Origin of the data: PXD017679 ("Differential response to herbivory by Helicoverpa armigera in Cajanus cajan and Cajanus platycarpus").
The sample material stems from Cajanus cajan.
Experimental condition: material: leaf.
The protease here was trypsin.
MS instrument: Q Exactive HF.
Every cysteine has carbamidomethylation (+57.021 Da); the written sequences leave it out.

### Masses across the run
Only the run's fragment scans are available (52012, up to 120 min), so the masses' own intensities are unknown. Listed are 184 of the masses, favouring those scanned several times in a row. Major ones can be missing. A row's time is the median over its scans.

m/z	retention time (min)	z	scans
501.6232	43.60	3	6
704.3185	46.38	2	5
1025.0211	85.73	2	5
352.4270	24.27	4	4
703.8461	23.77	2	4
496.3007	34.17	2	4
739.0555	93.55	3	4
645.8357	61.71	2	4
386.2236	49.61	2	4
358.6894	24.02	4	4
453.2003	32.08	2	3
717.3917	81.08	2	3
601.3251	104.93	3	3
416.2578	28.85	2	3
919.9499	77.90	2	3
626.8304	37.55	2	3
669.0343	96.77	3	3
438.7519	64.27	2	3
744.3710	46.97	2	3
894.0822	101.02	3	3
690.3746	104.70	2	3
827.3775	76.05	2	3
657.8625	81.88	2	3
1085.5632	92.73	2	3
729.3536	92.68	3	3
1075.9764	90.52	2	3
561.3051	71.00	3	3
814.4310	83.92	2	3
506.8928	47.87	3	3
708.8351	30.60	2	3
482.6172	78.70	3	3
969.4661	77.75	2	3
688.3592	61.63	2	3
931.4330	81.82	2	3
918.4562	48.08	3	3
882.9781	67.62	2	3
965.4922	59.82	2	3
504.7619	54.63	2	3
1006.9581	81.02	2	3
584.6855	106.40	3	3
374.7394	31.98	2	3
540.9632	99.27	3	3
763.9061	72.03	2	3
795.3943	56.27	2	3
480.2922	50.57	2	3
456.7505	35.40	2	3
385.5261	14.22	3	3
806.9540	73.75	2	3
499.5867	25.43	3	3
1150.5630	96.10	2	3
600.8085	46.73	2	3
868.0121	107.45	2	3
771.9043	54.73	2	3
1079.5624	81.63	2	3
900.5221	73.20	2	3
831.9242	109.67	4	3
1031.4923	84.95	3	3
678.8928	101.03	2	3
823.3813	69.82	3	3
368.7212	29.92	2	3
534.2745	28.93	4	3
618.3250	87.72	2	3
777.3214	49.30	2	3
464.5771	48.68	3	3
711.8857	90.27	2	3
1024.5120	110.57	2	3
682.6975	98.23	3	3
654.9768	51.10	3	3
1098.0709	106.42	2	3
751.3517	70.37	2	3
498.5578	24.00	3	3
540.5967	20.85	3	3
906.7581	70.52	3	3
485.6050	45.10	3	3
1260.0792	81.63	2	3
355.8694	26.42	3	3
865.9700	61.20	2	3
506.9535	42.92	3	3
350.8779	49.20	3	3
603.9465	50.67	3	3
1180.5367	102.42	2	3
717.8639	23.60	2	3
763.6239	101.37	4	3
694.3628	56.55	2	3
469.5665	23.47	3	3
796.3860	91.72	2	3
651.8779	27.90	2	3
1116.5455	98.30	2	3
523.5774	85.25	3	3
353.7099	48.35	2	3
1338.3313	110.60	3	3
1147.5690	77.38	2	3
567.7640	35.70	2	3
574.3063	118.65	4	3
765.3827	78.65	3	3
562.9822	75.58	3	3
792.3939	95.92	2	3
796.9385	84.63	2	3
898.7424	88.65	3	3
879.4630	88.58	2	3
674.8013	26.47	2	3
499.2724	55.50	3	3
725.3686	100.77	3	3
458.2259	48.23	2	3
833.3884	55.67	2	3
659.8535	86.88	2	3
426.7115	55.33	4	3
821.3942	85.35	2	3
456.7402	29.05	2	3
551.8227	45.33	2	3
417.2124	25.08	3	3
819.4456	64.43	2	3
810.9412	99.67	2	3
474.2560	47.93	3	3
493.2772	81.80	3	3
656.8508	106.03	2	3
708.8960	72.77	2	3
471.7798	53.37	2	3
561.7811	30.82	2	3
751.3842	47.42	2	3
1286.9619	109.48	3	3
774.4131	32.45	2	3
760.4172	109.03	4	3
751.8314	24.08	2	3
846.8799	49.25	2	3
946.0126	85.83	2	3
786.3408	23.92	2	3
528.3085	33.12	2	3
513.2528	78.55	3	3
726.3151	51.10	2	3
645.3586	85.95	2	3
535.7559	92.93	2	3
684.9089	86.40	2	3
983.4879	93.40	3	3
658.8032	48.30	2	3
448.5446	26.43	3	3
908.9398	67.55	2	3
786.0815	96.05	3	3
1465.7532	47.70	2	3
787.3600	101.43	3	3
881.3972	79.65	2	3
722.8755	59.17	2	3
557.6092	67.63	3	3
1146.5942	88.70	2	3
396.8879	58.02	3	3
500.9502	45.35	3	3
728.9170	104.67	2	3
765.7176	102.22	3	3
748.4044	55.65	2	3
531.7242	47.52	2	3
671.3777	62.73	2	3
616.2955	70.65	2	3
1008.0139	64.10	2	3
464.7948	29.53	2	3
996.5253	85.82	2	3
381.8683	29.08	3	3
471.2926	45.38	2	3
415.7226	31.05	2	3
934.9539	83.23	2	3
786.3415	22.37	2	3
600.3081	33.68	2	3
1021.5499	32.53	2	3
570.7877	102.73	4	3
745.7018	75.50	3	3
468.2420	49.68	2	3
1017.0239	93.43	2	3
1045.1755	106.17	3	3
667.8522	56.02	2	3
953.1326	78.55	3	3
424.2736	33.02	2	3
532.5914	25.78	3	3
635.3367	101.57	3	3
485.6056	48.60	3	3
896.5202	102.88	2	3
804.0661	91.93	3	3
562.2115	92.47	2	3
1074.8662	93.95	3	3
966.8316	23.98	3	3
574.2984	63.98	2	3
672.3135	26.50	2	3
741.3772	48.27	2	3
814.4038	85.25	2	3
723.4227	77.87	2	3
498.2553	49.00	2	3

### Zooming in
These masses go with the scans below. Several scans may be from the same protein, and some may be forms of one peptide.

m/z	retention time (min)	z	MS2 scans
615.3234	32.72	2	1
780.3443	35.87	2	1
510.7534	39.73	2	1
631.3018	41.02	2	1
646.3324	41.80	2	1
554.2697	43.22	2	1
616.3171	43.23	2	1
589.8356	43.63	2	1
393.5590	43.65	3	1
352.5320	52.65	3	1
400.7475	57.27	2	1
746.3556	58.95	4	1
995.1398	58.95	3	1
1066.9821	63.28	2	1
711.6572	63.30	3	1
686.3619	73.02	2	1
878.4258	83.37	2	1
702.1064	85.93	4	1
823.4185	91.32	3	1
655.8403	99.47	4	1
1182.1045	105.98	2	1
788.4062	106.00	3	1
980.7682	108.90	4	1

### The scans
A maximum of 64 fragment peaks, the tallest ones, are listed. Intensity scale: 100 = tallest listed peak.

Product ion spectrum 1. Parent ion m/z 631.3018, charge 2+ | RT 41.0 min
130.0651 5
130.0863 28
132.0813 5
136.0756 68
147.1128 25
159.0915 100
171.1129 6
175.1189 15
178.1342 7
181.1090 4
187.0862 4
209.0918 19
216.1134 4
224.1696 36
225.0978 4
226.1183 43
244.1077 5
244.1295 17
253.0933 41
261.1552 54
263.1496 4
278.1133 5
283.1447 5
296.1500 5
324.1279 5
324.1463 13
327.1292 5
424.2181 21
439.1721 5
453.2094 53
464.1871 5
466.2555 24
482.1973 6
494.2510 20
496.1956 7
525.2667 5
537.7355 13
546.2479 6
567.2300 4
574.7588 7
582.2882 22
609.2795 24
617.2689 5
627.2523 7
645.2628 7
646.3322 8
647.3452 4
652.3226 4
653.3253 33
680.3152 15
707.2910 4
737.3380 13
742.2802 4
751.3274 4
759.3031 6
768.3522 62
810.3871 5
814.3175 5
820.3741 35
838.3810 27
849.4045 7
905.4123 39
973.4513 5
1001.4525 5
Candidate peptides:
* LGWHDAGTYNK, 99%
From: L-ascorbate peroxidase (KK1_003177, A0A151SQ14)
Labelled peaks: 130.0863 -> y1-NH3; 136.0756 -> immonium Y; 147.1128 -> y1; 159.0915 -> immonium W; 171.1129 -> b2; 216.1134 -> int GW-CO; 225.0978 -> int HD-CO; 244.1077 -> int GW; 244.1295 -> y2-NH3; 253.0933 -> int HD; 261.1552 -> y2; 278.1133 -> int YN; 296.1500 -> int WH-CO; 324.1279 -> int HDA; 324.1463 -> int WH; 424.2181 -> y3; 439.1721 -> int WHD; 453.2094 -> y8^2; 466.2555 -> a4; 494.2510 -> b4; 496.1956 -> int GWHD; 525.2667 -> y4; 537.7355 -> y9-NH3^2; 546.2479 -> y9^2; 574.7588 -> y10^2; 582.2882 -> y5; 609.2795 -> b5; 652.3226 -> a6; 653.3253 -> y6; 680.3152 -> b6; 737.3380 -> b7; 751.3274 -> y7-NH3; 768.3522 -> y7; 810.3871 -> a8; 820.3741 -> b8-H2O; 838.3810 -> b8; 905.4123 -> y8; 973.4513 -> a9; 1001.4525 -> b9

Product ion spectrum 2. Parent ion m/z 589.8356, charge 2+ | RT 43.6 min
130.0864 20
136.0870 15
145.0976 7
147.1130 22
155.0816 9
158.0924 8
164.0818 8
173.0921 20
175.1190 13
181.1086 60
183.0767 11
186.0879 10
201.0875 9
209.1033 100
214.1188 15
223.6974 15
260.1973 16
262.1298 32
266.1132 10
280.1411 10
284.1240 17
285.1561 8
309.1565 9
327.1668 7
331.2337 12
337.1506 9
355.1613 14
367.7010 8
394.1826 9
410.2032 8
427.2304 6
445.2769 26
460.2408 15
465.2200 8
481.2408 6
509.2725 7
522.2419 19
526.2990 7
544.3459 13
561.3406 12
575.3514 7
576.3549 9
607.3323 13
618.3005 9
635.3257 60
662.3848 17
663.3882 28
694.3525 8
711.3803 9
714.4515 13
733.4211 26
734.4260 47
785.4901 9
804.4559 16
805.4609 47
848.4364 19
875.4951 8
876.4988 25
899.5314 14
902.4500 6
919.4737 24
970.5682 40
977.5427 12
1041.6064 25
Candidate peptides:
* HAANAGLVNALK, 99%
From: L-ascorbate peroxidase (KK1_003177, A0A151SQ14)
Labelled peaks: 130.0864 -> y1-NH3; 147.1130 -> y1; 158.0924 -> int AN-CO; 181.1086 -> a2; 186.0879 -> int AN; 209.1033 -> b2; 214.1188 -> int VN; 260.1973 -> y2; 262.1298 -> b3-H2O; 280.1411 -> b3; 285.1561 -> int VNA; 331.2337 -> y3; 367.7010 -> b8^2; 394.1826 -> b4; 445.2769 -> y4; 460.2408 -> b10^2; 465.2200 -> b5; 522.2419 -> b6; 544.3459 -> y5; 607.3323 -> a7; 618.3005 -> b7-NH3; 635.3257 -> b7; 714.4515 -> y7; 785.4901 -> y8; 848.4364 -> b9; 899.5314 -> y9; 902.4500 -> b10-NH3; 919.4737 -> b10; 970.5682 -> y10; 1041.6064 -> y11
Looks chimeric with: EATAAASSSILR (2+), giving 175.1190 -> y1; 201.0875 -> b2; 575.3514 -> y5; 662.3848 -> y6; 733.4211 -> y7; 804.4559 -> y8; 875.4951 -> y9

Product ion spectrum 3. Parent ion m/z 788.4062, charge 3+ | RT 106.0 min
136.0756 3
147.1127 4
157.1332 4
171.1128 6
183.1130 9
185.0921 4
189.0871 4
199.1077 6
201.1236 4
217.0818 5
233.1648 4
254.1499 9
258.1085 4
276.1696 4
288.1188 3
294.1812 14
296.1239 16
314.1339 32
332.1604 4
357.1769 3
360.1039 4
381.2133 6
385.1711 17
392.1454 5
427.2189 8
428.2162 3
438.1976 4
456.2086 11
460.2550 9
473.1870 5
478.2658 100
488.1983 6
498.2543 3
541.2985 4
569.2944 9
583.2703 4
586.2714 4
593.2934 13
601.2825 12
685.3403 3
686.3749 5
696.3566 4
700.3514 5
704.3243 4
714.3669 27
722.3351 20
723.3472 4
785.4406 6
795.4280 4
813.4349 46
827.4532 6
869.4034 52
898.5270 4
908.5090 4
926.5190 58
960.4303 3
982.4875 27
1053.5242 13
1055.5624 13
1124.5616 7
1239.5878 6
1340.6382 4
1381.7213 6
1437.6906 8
Candidate peptides:
* KDEDLLVLPTDAALFEDPSFK, 99%
From: L-ascorbate peroxidase (KK1_003177, A0A151SQ14)
Labelled peaks: 147.1127 -> y1; 171.1128 -> int PT-CO; 185.0921 -> int PS; 189.0871 -> int TD-CO; 199.1077 -> int PT; 217.0818 -> int TD; 258.1085 -> int DAA; 276.1696 -> y2-H2O; 288.1188 -> int TDA; 294.1812 -> y2; 296.1239 -> int PTD-H2O; 314.1339 -> int PTD; 332.1604 -> int PSF; 360.1039 -> int DED; 381.2133 -> y3; 385.1711 -> int PTDA; 392.1454 -> int FED; 427.2189 -> int LPTD; 456.2086 -> int PTDAA; 460.2550 -> y4-H2O; 473.1870 -> int DEDL; 478.2658 -> y4; 488.1983 -> b4; 569.2944 -> int PTDAAL; 583.2703 -> b5-H2O; 593.2934 -> y5; 601.2825 -> b5; 686.3749 -> a6; 696.3566 -> b6-H2O; 704.3243 -> y6-H2O; 714.3669 -> b6; 722.3351 -> y6; 785.4406 -> a7; 795.4280 -> b7-H2O; 813.4349 -> b7; 869.4034 -> y7; 898.5270 -> a8; 908.5090 -> b8-H2O; 926.5190 -> b8; 982.4875 -> y8; 1053.5242 -> y9; 1124.5616 -> y10; 1239.5878 -> y11; 1340.6382 -> y12; 1381.7213 -> b13; 1437.6906 -> y13

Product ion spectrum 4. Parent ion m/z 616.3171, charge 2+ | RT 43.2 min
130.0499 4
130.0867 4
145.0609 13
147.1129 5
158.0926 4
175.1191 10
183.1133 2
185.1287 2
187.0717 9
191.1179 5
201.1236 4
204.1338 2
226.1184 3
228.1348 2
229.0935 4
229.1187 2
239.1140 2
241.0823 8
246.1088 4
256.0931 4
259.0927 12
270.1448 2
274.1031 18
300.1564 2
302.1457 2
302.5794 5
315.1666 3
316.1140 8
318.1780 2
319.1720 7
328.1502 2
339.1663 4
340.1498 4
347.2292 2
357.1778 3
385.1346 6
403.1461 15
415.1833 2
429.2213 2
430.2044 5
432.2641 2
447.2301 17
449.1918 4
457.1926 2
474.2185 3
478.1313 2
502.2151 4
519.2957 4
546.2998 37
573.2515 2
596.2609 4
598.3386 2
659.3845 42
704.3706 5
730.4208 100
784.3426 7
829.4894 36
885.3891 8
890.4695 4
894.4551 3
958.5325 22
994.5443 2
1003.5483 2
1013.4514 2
Candidate peptides:
* SGEEVALVQSGR, 99%
From: Pyruvate kinase (KK1_007517, A0A151U6B0)
Labelled peaks: 145.0609 -> b2; 158.0926 -> y1-NH3; 175.1191 -> y1; 185.1287 -> int AL; 187.0717 -> int GE; 201.1236 -> int EV-CO; 228.1348 -> int VQ; 229.1187 -> int EV; 241.0823 -> int EE-H2O; 246.1088 -> a3; 256.0931 -> b3-H2O; 259.0927 -> int EE; 274.1031 -> b3; 300.1564 -> int EVA; 302.1457 -> y3-NH3; 315.1666 -> int VQS; 316.1140 -> int GEE; 319.1720 -> y3; 385.1346 -> b4-H2O; 403.1461 -> b4; 415.1833 -> int GEEV; 429.2213 -> y4-H2O; 430.2044 -> y4-NH3; 447.2301 -> y4; 474.2185 -> a5; 502.2151 -> b5; 546.2998 -> y5; 573.2515 -> b6; 659.3845 -> y6; 730.4208 -> y7; 829.4894 -> y8; 958.5325 -> y9

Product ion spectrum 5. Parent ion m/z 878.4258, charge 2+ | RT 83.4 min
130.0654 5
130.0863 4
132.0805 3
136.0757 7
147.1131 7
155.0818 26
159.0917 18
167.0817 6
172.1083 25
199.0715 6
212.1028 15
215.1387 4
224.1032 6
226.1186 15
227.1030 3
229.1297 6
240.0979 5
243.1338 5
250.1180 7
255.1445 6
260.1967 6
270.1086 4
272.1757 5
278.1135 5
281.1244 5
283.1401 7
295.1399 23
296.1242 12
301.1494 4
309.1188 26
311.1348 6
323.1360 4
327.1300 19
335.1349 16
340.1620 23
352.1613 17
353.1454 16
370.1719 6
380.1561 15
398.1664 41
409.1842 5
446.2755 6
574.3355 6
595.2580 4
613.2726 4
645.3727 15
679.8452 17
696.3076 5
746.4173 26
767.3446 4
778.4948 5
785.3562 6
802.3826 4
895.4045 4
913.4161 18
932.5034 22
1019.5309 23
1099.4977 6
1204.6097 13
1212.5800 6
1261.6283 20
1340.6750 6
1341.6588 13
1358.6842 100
Candidate peptides:
* DGPGAPGGQSWTAQWLK, 99%
From: L-ascorbate peroxidase (KK1_003177, A0A151SQ14)
Labelled peaks: 130.0863 -> y1-NH3; 147.1131 -> y1; 155.0818 -> int GP; 159.0917 -> immonium W; 212.1028 -> int GPG; 226.1186 -> int PGA; 260.1967 -> y2; 270.1086 -> b3; 283.1401 -> int GPGA; 301.1494 -> int TAQ; 309.1188 -> b4-H2O; 327.1300 -> b4; 340.1620 -> int PGGQ; 370.1719 -> a5; 380.1561 -> b5-H2O; 398.1664 -> b5; 446.2755 -> y3; 574.3355 -> y4; 613.2726 -> int PGGQSW; 645.3727 -> y5; 679.8452 -> y12^2; 746.4173 -> y6; 932.5034 -> y7; 1019.5309 -> y8; 1204.6097 -> y10; 1261.6283 -> y11; 1340.6750 -> y12-H2O; 1341.6588 -> y12-NH3; 1358.6842 -> y12

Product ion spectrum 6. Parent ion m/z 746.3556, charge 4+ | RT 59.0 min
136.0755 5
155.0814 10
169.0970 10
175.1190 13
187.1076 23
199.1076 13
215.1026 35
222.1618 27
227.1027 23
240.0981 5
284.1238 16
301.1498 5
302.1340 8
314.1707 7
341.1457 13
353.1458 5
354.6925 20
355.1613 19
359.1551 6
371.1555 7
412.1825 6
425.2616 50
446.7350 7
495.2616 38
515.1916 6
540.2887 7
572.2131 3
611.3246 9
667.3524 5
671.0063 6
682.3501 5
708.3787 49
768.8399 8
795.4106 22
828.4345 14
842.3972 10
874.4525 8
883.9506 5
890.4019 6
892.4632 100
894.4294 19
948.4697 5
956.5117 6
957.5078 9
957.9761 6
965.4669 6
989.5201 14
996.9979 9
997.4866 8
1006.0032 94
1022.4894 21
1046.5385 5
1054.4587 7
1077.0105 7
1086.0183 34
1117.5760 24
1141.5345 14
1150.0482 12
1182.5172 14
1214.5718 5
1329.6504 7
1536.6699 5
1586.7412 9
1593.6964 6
Candidate peptides:
* VDVSGPEQCPEEGRLPDAGPPSPADHLR, 99%
From: L-ascorbate peroxidase (KK1_003177, A0A151SQ14)
Labelled peaks: 155.0814 -> int GP; 169.0970 -> int PA; 175.1190 -> y1; 187.1076 -> a2; 199.1076 -> int PE-CO; 215.1026 -> b2; 227.1027 -> int PE; 284.1238 -> int GPE; 302.1340 -> int DVS; 314.1707 -> b3; 341.1457 -> int PDAG; 354.6925 -> y6^2; 355.1613 -> int PEQ; 359.1551 -> int DVSG; 371.1555 -> int SGPE; 412.1825 -> int GPEQ; 425.2616 -> y3; 446.7350 -> y8^2; 495.2616 -> y9^2; 515.1916 -> int PEQC; 540.2887 -> y4; 611.3246 -> y5; 671.0063 -> y19^3; 682.3501 -> int PEEGRL; 708.3787 -> y6; 795.4106 -> y7; 828.4345 -> y16^2; 842.3972 -> y23^3; 874.4525 -> y8-H2O; 883.9506 -> y17-H2O^2; 892.4632 -> y8; 948.4697 -> y18-H2O^2; 989.5201 -> y9; 996.9979 -> y19-H2O^2; 997.4866 -> y19-NH3^2; 1006.0032 -> y19^2; 1046.5385 -> y10; 1077.0105 -> y20-H2O^2; 1086.0183 -> y20^2; 1117.5760 -> y11; 1141.5345 -> y21-NH3^2; 1150.0482 -> y21^2; 1214.5718 -> y22^2; 1329.6504 -> y13

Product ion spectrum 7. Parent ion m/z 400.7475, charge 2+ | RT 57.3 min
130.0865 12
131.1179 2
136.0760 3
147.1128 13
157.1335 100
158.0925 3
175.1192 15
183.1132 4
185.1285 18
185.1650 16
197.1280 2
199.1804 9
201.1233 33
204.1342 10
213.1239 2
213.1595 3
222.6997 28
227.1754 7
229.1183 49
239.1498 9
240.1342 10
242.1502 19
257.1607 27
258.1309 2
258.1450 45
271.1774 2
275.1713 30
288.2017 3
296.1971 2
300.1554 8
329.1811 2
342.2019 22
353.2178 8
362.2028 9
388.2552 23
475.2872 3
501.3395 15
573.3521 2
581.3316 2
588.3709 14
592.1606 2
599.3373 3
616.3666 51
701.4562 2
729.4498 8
Candidate peptides:
* ALDLLQK, 98%
From: Pyruvate kinase (KK1_007517, A0A151U6B0)
Labelled peaks: 130.0865 -> y1-NH3; 147.1128 -> y1; 157.1335 -> a2; 185.1285 -> b2; 199.1804 -> int LL-CO; 201.1233 -> int LD-CO; 227.1754 -> int LL; 229.1183 -> int LD; 242.1502 -> int LQ; 257.1607 -> y2-H2O; 258.1450 -> y2-NH3; 275.1713 -> y2; 300.1554 -> b3; 342.2019 -> int LDL; 388.2552 -> y3; 501.3395 -> y4; 599.3373 -> y5-NH3; 616.3666 -> y5; 729.4498 -> y6
Looks chimeric with: VLLLSAGK (2+), giving 204.1342 -> y2; 213.1595 -> b2; 362.2028 -> y4; 475.2872 -> y5; 588.3709 -> y6; 701.4562 -> y7

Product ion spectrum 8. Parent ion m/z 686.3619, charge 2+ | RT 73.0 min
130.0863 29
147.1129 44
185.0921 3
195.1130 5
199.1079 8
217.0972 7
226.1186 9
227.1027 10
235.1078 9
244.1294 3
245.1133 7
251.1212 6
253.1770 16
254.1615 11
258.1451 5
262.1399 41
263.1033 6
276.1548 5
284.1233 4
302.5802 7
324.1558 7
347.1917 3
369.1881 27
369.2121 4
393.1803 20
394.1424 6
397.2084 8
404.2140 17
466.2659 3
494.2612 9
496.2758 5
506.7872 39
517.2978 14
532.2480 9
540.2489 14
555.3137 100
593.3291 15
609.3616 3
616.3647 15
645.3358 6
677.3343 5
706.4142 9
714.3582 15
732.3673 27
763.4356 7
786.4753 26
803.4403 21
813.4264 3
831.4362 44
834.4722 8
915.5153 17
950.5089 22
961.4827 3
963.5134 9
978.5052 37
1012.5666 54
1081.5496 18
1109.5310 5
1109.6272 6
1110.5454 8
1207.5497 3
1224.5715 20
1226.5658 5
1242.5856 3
Candidate peptides:
* FDPPEGIVIGAEK, 99%
From: L-ascorbate peroxidase (KK1_003177, A0A151SQ14)
Labelled peaks: 130.0863 -> y1-NH3; 147.1129 -> y1; 195.1130 -> int PP; 199.1079 -> int PE-CO; 227.1027 -> int PE; 235.1078 -> a2; 258.1451 -> y2-H2O; 263.1033 -> b2; 276.1548 -> y2; 284.1233 -> int PEG; 324.1558 -> int PPE; 347.1917 -> y3; 397.2084 -> int PEGI; 404.2140 -> y4; 494.2612 -> int PPEGI; 496.2758 -> int PEGIV; 506.7872 -> y10^2; 517.2978 -> y5; 555.3137 -> y11^2; 593.3291 -> int PPEGIV; 609.3616 -> int PEGIVI; 616.3647 -> y6; 786.4753 -> y8; 915.5153 -> y9; 1012.5666 -> y10; 1109.6272 -> y11
Looks chimeric with: RPDYISVFMDK (2+), giving 254.1615 -> b2; 262.1399 -> y2; 369.1881 -> b3; 393.1803 -> y3; 532.2480 -> b4; 540.2489 -> y4; 645.3358 -> b5; 732.3673 -> b6; 831.4362 -> b7; 978.5052 -> b8; 1224.5715 -> b10

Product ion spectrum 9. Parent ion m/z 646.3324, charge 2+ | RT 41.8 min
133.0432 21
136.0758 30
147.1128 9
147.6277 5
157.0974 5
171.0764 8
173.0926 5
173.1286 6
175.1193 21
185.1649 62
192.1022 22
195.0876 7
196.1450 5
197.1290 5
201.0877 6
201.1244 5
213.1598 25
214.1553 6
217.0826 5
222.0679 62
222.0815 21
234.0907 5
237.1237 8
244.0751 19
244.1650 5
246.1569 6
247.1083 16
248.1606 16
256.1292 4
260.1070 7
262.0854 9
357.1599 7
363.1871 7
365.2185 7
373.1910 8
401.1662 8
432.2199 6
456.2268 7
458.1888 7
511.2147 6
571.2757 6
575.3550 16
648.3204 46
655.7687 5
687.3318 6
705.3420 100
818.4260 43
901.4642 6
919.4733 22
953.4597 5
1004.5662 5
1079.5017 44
Candidate peptides:
* IVCTIGPSTDTK, 99%
From: Pyruvate kinase (KK1_007517, A0A151U6B0) (or a close relative)
Labelled peaks: 133.0432 -> immonium C(cam); 147.1128 -> y1; 185.1649 -> a2; 213.1598 -> b2; 217.0826 -> int TD; 234.0907 -> int CT-CO; 244.0751 -> int CT-H2O; 248.1606 -> y2; 260.1070 -> int VC; 262.0854 -> int CT; 363.1871 -> y3; 373.1910 -> b3; 401.1662 -> int PSTD; 456.2268 -> b4-H2O; 648.3204 -> y6; 687.3318 -> y7-H2O; 705.3420 -> y7; 818.4260 -> y8; 901.4642 -> y9-H2O; 919.4733 -> y9; 1079.5017 -> y10

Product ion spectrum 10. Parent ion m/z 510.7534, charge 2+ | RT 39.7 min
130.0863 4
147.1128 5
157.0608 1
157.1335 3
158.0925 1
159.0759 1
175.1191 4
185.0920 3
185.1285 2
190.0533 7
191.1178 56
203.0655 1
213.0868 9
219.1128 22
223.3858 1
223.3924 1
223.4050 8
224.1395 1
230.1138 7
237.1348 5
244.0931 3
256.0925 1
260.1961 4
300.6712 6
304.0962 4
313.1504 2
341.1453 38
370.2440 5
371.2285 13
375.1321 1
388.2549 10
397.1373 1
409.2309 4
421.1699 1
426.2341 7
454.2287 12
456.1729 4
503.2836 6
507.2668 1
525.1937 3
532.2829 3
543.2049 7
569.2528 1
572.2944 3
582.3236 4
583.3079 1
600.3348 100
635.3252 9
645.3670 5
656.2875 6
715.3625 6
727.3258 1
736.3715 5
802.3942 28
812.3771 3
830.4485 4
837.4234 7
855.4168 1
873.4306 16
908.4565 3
Candidate peptides:
* FASDPDQLK, 99%
From: L-ascorbate peroxidase (KK1_003177, A0A151SQ14)
Labelled peaks: 130.0863 -> y1-NH3; 147.1128 -> y1; 159.0759 -> int AS; 185.0920 -> int DP-CO; 191.1178 -> a2; 203.0655 -> int SD; 213.0868 -> int DP; 219.1128 -> b2; 244.0931 -> int DQ; 260.1961 -> y2; 300.6712 -> y5^2; 341.1453 -> int PDQ; 370.2440 -> y3-H2O; 371.2285 -> y3-NH3; 388.2549 -> y3; 421.1699 -> b4; 454.2287 -> int PDQL; 456.1729 -> int DPDQ; 503.2836 -> y4; 582.3236 -> y5-H2O; 583.3079 -> y5-NH3; 600.3348 -> y5; 715.3625 -> y6; 802.3942 -> y7; 855.4168 -> y8-H2O; 873.4306 -> y8

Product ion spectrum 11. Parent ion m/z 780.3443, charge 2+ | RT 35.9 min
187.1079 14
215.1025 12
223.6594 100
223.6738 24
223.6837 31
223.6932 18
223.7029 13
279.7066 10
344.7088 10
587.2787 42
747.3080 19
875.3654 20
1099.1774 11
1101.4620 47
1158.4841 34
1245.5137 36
Candidate peptides:
* VDVSGPEQCPEEGR as its M+1 isotope, 99%
From: L-ascorbate peroxidase (KK1_003177, A0A151SQ14)
Labelled peaks: 187.1079 -> a2; 215.1025 -> b2; 587.2787 -> y5; 747.3080 -> y6; 875.3654 -> y7; 1101.4620 -> y9; 1158.4841 -> y10; 1245.5137 -> y11

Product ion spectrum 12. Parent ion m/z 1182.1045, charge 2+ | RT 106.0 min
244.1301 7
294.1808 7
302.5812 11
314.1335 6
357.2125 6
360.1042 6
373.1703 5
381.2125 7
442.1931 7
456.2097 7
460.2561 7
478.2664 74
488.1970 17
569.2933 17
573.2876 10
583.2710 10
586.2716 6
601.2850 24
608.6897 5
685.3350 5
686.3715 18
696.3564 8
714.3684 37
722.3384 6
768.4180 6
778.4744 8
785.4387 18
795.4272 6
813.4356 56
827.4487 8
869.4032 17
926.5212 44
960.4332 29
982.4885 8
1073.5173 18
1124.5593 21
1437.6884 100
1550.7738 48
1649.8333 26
The same neutral mass as scan 3, at another charge and at about the same time. Recurring here: that scan's y2, y3, y4, y6, y7, y8, y10 and y13.
Candidate peptides:
* KDEDLLVLPTDAALFEDPSFK, 99%
From: L-ascorbate peroxidase (KK1_003177, A0A151SQ14)
Labelled peaks: 244.1301 -> b2; 294.1808 -> y2; 314.1335 -> int PTD; 360.1042 -> int DED; 373.1703 -> b3; 381.2125 -> y3; 456.2097 -> int PTDAA; 460.2561 -> y4-H2O; 478.2664 -> y4; 488.1970 -> b4; 569.2933 -> int PTDAAL; 573.2876 -> a5; 583.2710 -> b5-H2O; 601.2850 -> b5; 686.3715 -> a6; 696.3564 -> b6-H2O; 714.3684 -> b6; 722.3384 -> y6; 785.4387 -> a7; 795.4272 -> b7-H2O; 813.4356 -> b7; 869.4032 -> y7; 926.5212 -> b8; 982.4885 -> y8; 1124.5593 -> y10; 1437.6884 -> y13; 1550.7738 -> y14; 1649.8333 -> y15

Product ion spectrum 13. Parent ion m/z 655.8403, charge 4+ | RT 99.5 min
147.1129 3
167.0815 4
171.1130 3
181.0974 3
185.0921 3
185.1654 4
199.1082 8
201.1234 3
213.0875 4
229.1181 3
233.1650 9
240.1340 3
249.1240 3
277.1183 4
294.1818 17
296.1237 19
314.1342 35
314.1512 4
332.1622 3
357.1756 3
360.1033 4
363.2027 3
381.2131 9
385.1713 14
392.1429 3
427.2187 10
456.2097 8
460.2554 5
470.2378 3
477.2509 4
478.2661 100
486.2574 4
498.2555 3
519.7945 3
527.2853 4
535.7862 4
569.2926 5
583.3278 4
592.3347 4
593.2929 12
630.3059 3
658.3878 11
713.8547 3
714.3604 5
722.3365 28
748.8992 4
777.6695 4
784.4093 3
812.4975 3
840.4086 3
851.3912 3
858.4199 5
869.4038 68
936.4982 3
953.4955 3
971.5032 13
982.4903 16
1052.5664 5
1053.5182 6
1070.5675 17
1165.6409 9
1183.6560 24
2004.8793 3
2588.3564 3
Compared with scan 3, this peptide measures about 257.14 Da heavier. Recurring here: that scan's y2, y3, y4, y5, y6, y7, y8 and y9. Moved by the same mass: scan 3's b5 to 858.4199 (b7 here), b6 to 971.5032 (b8 here), b7 to 1070.5675 (b9 here), b8 to 1183.6560 (b10 here).
Candidate peptides:
* EKKDEDLLVLPTDAALFEDPSFK, 99%
From: L-ascorbate peroxidase (KK1_003177, A0A151SQ14)
Labelled peaks: 147.1129 -> y1; 167.0815 -> int PS-H2O; 171.1130 -> int PT-CO; 181.0974 -> int PT-H2O; 185.0921 -> int PS; 199.1082 -> int PT; 201.1234 -> int DL-CO; 213.0875 -> int DP; 229.1181 -> int DL; 240.1340 -> b2-H2O; 249.1240 -> int FE-CO; 277.1183 -> int FE; 294.1818 -> y2; 296.1237 -> int PTD-H2O; 314.1342 -> int PTD; 314.1512 -> int PSF-H2O; 332.1622 -> int PSF; 360.1033 -> int DED; 363.2027 -> y3-H2O; 381.2131 -> y3; 385.1713 -> int PTDA; 392.1429 -> int FED; 427.2187 -> int LPTD; 456.2097 -> int PTDAA; 460.2554 -> y4-H2O; 477.2509 -> b8-H2O^2; 478.2661 -> y4; 486.2574 -> b8^2; 535.7862 -> b9^2; 569.2926 -> int PTDAAL; 583.3278 -> b10-H2O^2; 592.3347 -> b10^2; 593.2929 -> y5; 630.3059 -> b5; 722.3365 -> y6; 748.8992 -> b13^2; 784.4093 -> b14^2; 840.4086 -> b7-H2O; 851.3912 -> y7-H2O; 858.4199 -> b7; 869.4038 -> y7; 953.4955 -> b8-H2O; 971.5032 -> b8; 982.4903 -> y8; 1052.5664 -> b9-H2O; 1053.5182 -> y9; 1070.5675 -> b9; 1165.6409 -> b10-H2O; 1183.6560 -> b10

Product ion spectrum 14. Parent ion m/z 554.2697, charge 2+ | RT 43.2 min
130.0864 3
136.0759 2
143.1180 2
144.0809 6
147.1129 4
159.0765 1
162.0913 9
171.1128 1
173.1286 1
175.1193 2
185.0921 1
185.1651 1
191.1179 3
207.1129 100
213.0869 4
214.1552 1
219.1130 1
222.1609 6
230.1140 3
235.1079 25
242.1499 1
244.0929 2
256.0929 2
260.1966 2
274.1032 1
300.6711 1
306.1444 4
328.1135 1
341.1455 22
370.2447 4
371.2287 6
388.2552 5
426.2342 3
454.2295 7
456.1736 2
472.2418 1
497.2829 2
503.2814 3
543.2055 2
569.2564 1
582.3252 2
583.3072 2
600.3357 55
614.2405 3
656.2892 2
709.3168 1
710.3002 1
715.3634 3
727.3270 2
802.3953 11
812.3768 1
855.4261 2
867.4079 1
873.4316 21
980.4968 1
Relative to scan 10, the neutral mass is about 87.03 Da heavier. Shared peaks include scan 10's y2, y3, y4, y5, y5^2, y6, y7 and y8. Moved by the same mass: scan 10's b2 to 306.1444 (b3 here).
Candidate peptides:
* SFASDPDQLK, 99%
From: L-ascorbate peroxidase (KK1_003177, A0A151SQ14)
Labelled peaks: 130.0864 -> y1-NH3; 147.1129 -> y1; 159.0765 -> int AS; 185.0921 -> int DP-CO; 191.1179 -> int FA-CO; 207.1129 -> a2; 213.0869 -> int DP; 214.1552 -> int QL-CO; 219.1130 -> int FA; 235.1079 -> b2; 242.1499 -> int QL; 244.0929 -> int DQ; 256.0929 -> int ASD-H2O; 260.1966 -> y2; 274.1032 -> int ASD; 300.6711 -> y5^2; 306.1444 -> b3; 328.1135 -> int DPD; 341.1455 -> int PDQ; 370.2447 -> y3-H2O; 371.2287 -> y3-NH3; 388.2552 -> y3; 454.2295 -> int PDQL; 456.1736 -> int DPDQ; 503.2814 -> y4; 582.3252 -> y5-H2O; 583.3072 -> y5-NH3; 600.3357 -> y5; 715.3634 -> y6; 802.3953 -> y7; 855.4261 -> y8-H2O; 873.4316 -> y8

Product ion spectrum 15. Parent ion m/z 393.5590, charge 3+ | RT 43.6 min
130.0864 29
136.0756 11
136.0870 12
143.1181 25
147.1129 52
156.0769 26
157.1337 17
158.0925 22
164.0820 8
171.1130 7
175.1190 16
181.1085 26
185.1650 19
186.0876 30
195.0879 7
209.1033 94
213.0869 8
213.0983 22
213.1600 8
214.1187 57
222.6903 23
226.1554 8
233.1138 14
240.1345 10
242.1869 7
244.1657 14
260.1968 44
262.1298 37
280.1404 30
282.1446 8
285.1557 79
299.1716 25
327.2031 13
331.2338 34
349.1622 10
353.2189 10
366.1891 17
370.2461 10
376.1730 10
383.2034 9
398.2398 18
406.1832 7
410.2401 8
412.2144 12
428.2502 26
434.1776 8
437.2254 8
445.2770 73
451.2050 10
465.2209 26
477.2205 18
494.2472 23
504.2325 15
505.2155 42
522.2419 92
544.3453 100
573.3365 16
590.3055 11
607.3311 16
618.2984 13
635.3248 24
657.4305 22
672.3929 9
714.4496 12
Same neutral mass as scan 2, at another charge and at about the same time. Shared peaks include scan 2's b6, b7, y1, y2, y3, y4, y5 and y7.
Candidate peptides:
* HAANAGLVNALK, 99%
From: L-ascorbate peroxidase (KK1_003177, A0A151SQ14)
Labelled peaks: 130.0864 -> y1-NH3; 143.1181 -> int GL-CO; 147.1129 -> y1; 158.0925 -> int AN-CO; 171.1130 -> int GL; 181.1085 -> a2; 185.1650 -> int LV-CO; 186.0876 -> int AN; 209.1033 -> b2; 213.1600 -> int LV; 214.1187 -> int VN; 233.1138 -> b5^2; 242.1869 -> y2-H2O; 260.1968 -> y2; 262.1298 -> b3-H2O; 280.1404 -> b3; 285.1557 -> int VNA; 299.1716 -> int NAL; 327.2031 -> int LVN; 331.2338 -> y3; 376.1730 -> b4-H2O; 398.2398 -> int LVNA; 428.2502 -> y4-NH3; 437.2254 -> a5; 445.2770 -> y4; 465.2209 -> b5; 494.2472 -> a6; 504.2325 -> b6-H2O; 505.2155 -> b6-NH3; 522.2419 -> b6; 544.3453 -> y5; 607.3311 -> a7; 618.2984 -> b7-NH3; 635.3248 -> b7; 657.4305 -> y6; 714.4496 -> y7

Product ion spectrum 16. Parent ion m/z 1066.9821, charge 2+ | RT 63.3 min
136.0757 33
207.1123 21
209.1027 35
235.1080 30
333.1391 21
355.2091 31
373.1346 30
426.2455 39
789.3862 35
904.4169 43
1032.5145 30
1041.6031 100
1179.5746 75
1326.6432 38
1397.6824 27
Candidate peptides:
* YAEDQEAFFKDYAEAHAK, 99%
From: L-ascorbate peroxidase (KK1_003177, A0A151SQ14)
Labelled peaks: 136.0757 -> immonium Y; 207.1123 -> a2; 209.1027 -> int AH; 235.1080 -> b2; 355.2091 -> y3; 373.1346 -> int EDQ; 426.2455 -> y4; 789.3862 -> y7; 904.4169 -> y8; 1032.5145 -> y9; 1179.5746 -> y10; 1326.6432 -> y11; 1397.6824 -> y12

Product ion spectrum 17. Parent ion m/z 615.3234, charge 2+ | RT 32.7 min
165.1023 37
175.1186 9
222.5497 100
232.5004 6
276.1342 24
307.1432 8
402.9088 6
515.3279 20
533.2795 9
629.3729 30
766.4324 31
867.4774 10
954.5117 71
Candidate peptides:
* FQSTHNIQVR, 99%
From: Pyruvate kinase (KK1_007517, A0A151U6B0)
Labelled peaks: 175.1186 -> y1; 276.1342 -> b2; 515.3279 -> y4; 533.2795 -> y9-NH3^2; 629.3729 -> y5; 766.4324 -> y6; 867.4774 -> y7; 954.5117 -> y8

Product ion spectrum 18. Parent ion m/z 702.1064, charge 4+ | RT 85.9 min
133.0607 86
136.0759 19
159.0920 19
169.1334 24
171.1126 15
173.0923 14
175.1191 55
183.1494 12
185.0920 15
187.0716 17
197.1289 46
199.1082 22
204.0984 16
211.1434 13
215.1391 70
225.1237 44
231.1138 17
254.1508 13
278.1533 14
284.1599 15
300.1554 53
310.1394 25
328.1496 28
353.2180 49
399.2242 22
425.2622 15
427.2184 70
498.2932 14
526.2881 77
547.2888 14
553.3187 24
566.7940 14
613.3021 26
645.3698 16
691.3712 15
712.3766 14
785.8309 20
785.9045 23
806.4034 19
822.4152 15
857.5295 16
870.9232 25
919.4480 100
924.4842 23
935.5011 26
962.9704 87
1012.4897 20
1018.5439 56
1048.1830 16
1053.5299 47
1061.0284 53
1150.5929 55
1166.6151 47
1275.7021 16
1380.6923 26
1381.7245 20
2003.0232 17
Candidate peptides:
* SAPTEVVPVSPEDDSKIEEELQHLR as its M+1 isotope, 99%
From: Pyruvate kinase (KK1_007517, A0A151U6B0)
Labelled peaks: 175.1191 -> y1; 284.1599 -> int PVS; 310.1394 -> int PTE-H2O; 328.1496 -> int PTE; 425.2622 -> y3; 427.2184 -> int PTEV; 526.2881 -> int PTEVV; 553.3187 -> y4; 613.3021 -> y15^3; 691.3712 -> y11^2; 806.4034 -> y13^2; 870.9232 -> y14^2; 919.4480 -> y15^2; 924.4842 -> y7; 962.9704 -> y16^2; 1012.4897 -> y17^2; 1053.5299 -> y8; 1061.0284 -> y18^2; 1166.6151 -> y9; 1381.7245 -> y11

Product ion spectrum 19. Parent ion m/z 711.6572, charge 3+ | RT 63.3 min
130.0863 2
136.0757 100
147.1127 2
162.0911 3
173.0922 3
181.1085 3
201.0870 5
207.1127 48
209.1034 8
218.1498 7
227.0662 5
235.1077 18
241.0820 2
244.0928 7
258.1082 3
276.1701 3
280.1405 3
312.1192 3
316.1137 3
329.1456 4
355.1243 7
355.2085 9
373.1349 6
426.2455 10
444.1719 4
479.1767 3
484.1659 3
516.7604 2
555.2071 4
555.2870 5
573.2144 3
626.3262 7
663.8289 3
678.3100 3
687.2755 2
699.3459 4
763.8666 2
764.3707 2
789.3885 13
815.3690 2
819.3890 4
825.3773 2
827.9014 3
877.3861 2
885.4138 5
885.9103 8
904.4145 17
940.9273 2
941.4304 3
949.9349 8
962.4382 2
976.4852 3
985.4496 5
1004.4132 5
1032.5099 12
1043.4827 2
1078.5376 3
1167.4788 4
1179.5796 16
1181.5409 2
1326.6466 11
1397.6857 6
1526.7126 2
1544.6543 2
The same neutral mass as scan 16, in a different charge state and at about the same time. The peaks in common include scan 16's y3, y4, y7, y8, y9, y10, y11 and y12.
Candidate peptides:
* YAEDQEAFFKDYAEAHAK, 99%
From: L-ascorbate peroxidase (KK1_003177, A0A151SQ14)
Labelled peaks: 130.0863 -> y1-NH3; 136.0757 -> immonium Y; 147.1127 -> y1; 173.0922 -> int AE-CO; 181.1085 -> int AH-CO; 201.0870 -> int AE; 207.1127 -> a2; 209.1034 -> int AH; 218.1498 -> y2; 235.1077 -> b2; 244.0928 -> int DQ; 258.1082 -> int QE; 276.1701 -> int FK; 280.1405 -> int AHA; 316.1137 -> int AED; 329.1456 -> int QEA; 355.1243 -> int EDQ-H2O; 355.2085 -> y3; 373.1349 -> int EDQ; 426.2455 -> y4; 444.1719 -> int AEDQ; 479.1767 -> b4; 516.7604 -> y9^2; 555.2870 -> y5; 626.3262 -> y6; 663.8289 -> y11^2; 699.3459 -> y12^2; 763.8666 -> y13^2; 764.3707 -> y13^2 M+1; 789.3885 -> y7; 819.3890 -> y14-NH3^2; 827.9014 -> y14^2; 885.4138 -> y15^2; 885.9103 -> y15^2 M+1; 904.4145 -> y8; 940.9273 -> y16-H2O^2; 941.4304 -> y16-H2O^2 M+1; 949.9349 -> y16^2; 985.4496 -> y17^2; 1032.5099 -> y9; 1179.5796 -> y10; 1326.6466 -> y11; 1397.6857 -> y12

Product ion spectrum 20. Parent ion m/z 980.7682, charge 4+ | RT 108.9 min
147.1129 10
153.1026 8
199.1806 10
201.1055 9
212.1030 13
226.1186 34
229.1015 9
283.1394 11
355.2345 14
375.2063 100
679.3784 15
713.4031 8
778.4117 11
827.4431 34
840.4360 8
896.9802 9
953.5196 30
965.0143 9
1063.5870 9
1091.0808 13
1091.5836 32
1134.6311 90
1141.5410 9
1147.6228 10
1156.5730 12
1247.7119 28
Candidate peptides:
* LLQPIKDKYSGVTYADLFQLAGATAVEEAGGPQIPMK, 90%
From: L-ascorbate peroxidase (KK1_003177, A0A151SQ14)
Labelled peaks: 147.1129 -> y1; 199.1806 -> a2; 201.1055 -> int PM-CO; 212.1030 -> int GGP; 226.1186 -> int QP; 229.1015 -> int PM; 283.1394 -> int GPQ; 355.2345 -> b3; 375.2063 -> y3; 713.4031 -> y6; 827.4431 -> y8; 896.9802 -> b16^2; 953.5196 -> b17^2; 1091.0808 -> b19^2; 1147.6228 -> b20^2; 1156.5730 -> y11

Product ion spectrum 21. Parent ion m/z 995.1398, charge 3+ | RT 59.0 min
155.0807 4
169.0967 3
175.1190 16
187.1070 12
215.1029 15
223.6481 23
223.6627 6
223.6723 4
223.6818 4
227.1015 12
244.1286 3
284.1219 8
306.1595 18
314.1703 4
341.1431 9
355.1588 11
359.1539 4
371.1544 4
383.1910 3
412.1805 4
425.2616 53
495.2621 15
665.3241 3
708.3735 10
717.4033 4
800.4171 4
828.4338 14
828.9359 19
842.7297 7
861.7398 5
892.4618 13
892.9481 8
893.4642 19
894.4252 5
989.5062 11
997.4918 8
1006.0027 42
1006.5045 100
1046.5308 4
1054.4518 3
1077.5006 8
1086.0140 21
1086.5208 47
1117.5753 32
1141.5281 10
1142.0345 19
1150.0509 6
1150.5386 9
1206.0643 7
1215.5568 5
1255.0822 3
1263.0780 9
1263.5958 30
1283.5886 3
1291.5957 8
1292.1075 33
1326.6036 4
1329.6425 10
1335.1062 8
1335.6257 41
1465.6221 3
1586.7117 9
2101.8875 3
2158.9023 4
Candidate peptides:
* VDVSGPEQCPEEGRLPDAGPPSPADHLR as its M+1 isotope, 99%
From: L-ascorbate peroxidase (KK1_003177, A0A151SQ14)
Labelled peaks: 155.0807 -> int GP; 169.0967 -> int PA; 175.1190 -> y1; 187.1070 -> a2; 215.1029 -> b2; 227.1015 -> int PE; 244.1286 -> int VSG; 284.1219 -> int GPE; 314.1703 -> b3; 341.1431 -> int PDAG; 355.1588 -> int PEQ; 359.1539 -> int DVSG; 371.1544 -> int SGPE; 383.1910 -> b4-H2O; 412.1805 -> int GPEQ; 425.2616 -> y3; 495.2621 -> y9^2; 665.3241 -> y13^2; 708.3735 -> y6; 828.4338 -> y16^2; 828.9359 -> y16^2 M+1; 892.4618 -> y8; 892.9481 -> y17^2; 893.4642 -> y8 M+1; 989.5062 -> y9; 997.4918 -> y19-NH3^2; 1006.0027 -> y19^2; 1006.5045 -> y19^2 M+1; 1046.5308 -> y10; 1077.5006 -> y20-NH3^2; 1086.0140 -> y20^2; 1086.5208 -> y20^2 M+1; 1117.5753 -> y11; 1141.5281 -> y21-NH3^2; 1142.0345 -> y21-NH3^2 M+1; 1150.0509 -> y21^2; 1206.0643 -> y22-NH3^2; 1215.5568 -> y12-NH3; 1263.0780 -> y23^2; 1291.5957 -> y24^2; 1292.1075 -> y24^2 M+1; 1326.6036 -> y25-NH3^2; 1329.6425 -> y13; 1335.1062 -> y25^2

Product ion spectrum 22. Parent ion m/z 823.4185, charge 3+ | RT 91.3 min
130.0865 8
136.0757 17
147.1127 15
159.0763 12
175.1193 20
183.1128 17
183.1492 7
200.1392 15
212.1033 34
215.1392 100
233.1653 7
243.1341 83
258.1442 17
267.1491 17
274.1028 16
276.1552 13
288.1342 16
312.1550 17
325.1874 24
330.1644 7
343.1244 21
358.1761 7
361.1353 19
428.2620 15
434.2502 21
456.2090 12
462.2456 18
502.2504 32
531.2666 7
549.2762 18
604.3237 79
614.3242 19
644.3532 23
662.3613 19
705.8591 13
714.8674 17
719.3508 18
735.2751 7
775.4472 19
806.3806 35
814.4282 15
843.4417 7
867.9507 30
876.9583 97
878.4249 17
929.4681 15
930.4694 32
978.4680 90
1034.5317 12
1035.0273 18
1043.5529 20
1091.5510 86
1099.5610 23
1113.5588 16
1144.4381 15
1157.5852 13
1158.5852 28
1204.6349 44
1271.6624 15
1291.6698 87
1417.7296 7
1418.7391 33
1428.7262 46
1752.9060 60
Candidate peptides:
* IESADSIPNLHSIITASDGAMVAR, 99%
From: Pyruvate kinase (KK1_007517, A0A151U6B0)
Labelled peaks: 159.0763 -> int SA; 175.1193 -> y1; 212.1033 -> int PN; 215.1392 -> a2; 243.1341 -> b2; 274.1028 -> int SAD; 312.1550 -> b3-H2O; 325.1874 -> int IPN; 330.1644 -> b3; 361.1353 -> int SADS; 462.2456 -> int PNLH; 549.2762 -> int PNLHS; 604.3237 -> y6; 662.3613 -> int PNLHSI; 705.8591 -> y14-H2O^2; 714.8674 -> y14^2; 719.3508 -> y7; 806.3806 -> y8; 867.9507 -> y17-H2O^2; 876.9583 -> y17^2; 978.4680 -> y10; 1034.5317 -> y20^2; 1035.0273 -> y20^2 M+1; 1091.5510 -> y11; 1113.5588 -> y22^2; 1204.6349 -> y12; 1291.6698 -> y13; 1428.7262 -> y14; 1752.9060 -> y17

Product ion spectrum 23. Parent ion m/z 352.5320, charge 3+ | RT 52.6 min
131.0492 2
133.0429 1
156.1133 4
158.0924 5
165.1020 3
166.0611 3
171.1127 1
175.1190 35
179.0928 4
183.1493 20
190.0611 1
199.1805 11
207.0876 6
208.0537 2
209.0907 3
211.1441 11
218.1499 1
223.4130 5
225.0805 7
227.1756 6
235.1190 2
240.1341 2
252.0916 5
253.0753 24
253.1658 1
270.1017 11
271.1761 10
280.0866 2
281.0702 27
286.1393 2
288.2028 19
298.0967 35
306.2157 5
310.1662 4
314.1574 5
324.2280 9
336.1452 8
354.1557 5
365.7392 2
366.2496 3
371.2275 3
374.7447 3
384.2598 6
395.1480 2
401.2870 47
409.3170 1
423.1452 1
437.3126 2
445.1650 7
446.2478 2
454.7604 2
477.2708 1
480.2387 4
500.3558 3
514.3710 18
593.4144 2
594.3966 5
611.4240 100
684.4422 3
Candidate peptides:
* FCHPILIR, 99%
From: L-ascorbate peroxidase (KK1_003177, A0A151SQ14)
Labelled peaks: 133.0429 -> immonium C(cam); 158.0924 -> y1-NH3; 175.1190 -> y1; 183.1493 -> int PI-CO; 199.1805 -> int IL-CO; 211.1441 -> int PI; 227.1756 -> int IL; 235.1190 -> int HP; 270.1017 -> int CH-CO; 271.1761 -> y2-NH3; 288.2028 -> y2; 298.0967 -> int CH; 306.2157 -> y5^2; 324.2280 -> int PIL; 374.7447 -> y6^2; 384.2598 -> y3-NH3; 395.1480 -> int CHP; 401.2870 -> y3; 437.3126 -> int PILI; 445.1650 -> b3; 446.2478 -> y7-NH3^2; 454.7604 -> y7^2; 514.3710 -> y4; 594.3966 -> y5-NH3; 611.4240 -> y5

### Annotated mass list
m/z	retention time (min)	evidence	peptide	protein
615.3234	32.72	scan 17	FQSTHNIQVR	Pyruvate kinase (A0A151U6B0)
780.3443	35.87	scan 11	VDVSGPEQCPEEGR as its M+1 isotope	L-ascorbate peroxidase (A0A151SQ14)
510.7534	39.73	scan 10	FASDPDQLK	L-ascorbate peroxidase (A0A151SQ14)
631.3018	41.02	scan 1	LGWHDAGTYNK	L-ascorbate peroxidase (A0A151SQ14)
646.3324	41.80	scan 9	IVCTIGPSTDTK	Pyruvate kinase (A0A151U6B0) (or a close relative)
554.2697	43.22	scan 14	SFASDPDQLK	L-ascorbate peroxidase (A0A151SQ14)
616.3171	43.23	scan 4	SGEEVALVQSGR	Pyruvate kinase (A0A151U6B0)
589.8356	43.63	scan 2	HAANAGLVNALK	L-ascorbate peroxidase (A0A151SQ14)
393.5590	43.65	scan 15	HAANAGLVNALK	L-ascorbate peroxidase (A0A151SQ14)
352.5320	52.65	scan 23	FCHPILIR	L-ascorbate peroxidase (A0A151SQ14)
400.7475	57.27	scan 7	ALDLLQK	Pyruvate kinase (A0A151U6B0)
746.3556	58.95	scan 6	VDVSGPEQCPEEGRLPDAGPPSPADHLR	L-ascorbate peroxidase (A0A151SQ14)
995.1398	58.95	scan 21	VDVSGPEQCPEEGRLPDAGPPSPADHLR as its M+1 isotope	L-ascorbate peroxidase (A0A151SQ14)
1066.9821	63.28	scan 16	YAEDQEAFFKDYAEAHAK	L-ascorbate peroxidase (A0A151SQ14)
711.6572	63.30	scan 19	YAEDQEAFFKDYAEAHAK	L-ascorbate peroxidase (A0A151SQ14)
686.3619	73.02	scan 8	FDPPEGIVIGAEK	L-ascorbate peroxidase (A0A151SQ14)
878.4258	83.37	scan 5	DGPGAPGGQSWTAQWLK	L-ascorbate peroxidase (A0A151SQ14)
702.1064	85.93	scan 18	SAPTEVVPVSPEDDSKIEEELQHLR as its M+1 isotope	Pyruvate kinase (A0A151U6B0)
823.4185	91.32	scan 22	IESADSIPNLHSIITASDGAMVAR	Pyruvate kinase (A0A151U6B0)
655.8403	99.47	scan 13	EKKDEDLLVLPTDAALFEDPSFK	L-ascorbate peroxidase (A0A151SQ14)
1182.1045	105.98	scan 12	KDEDLLVLPTDAALFEDPSFK	L-ascorbate peroxidase (A0A151SQ14)
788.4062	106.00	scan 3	KDEDLLVLPTDAALFEDPSFK	L-ascorbate peroxidase (A0A151SQ14)
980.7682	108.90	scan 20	LLQPIKDKYSGVTYADLFQLAGATAVEEAGGPQIPMK	L-ascorbate peroxidase (A0A151SQ14)

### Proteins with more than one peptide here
- Scans 1, 2, 3, 5, 6, 8, 10, 11, 12, 13, 14, 15, 16, 19, 20, 21 and 23: 13 peptides of L-ascorbate peroxidase (KK1_003177, A0A151SQ14). These scans cover residues 93-102, 116-134, 157-205, 209-236, 301-317, 328-350, 356-373 and 381-393 of its 453 residues.
- Scans 4, 7, 9, 17, 18 and 22: 6 peptides of Pyruvate kinase (KK1_007517, A0A151U6B0). These scans cover residues 62-86, 110-121, 322-345, 535-541, 547-558 and 564-573 of its 575 residues. 1 of the peptides could also come from a close relative.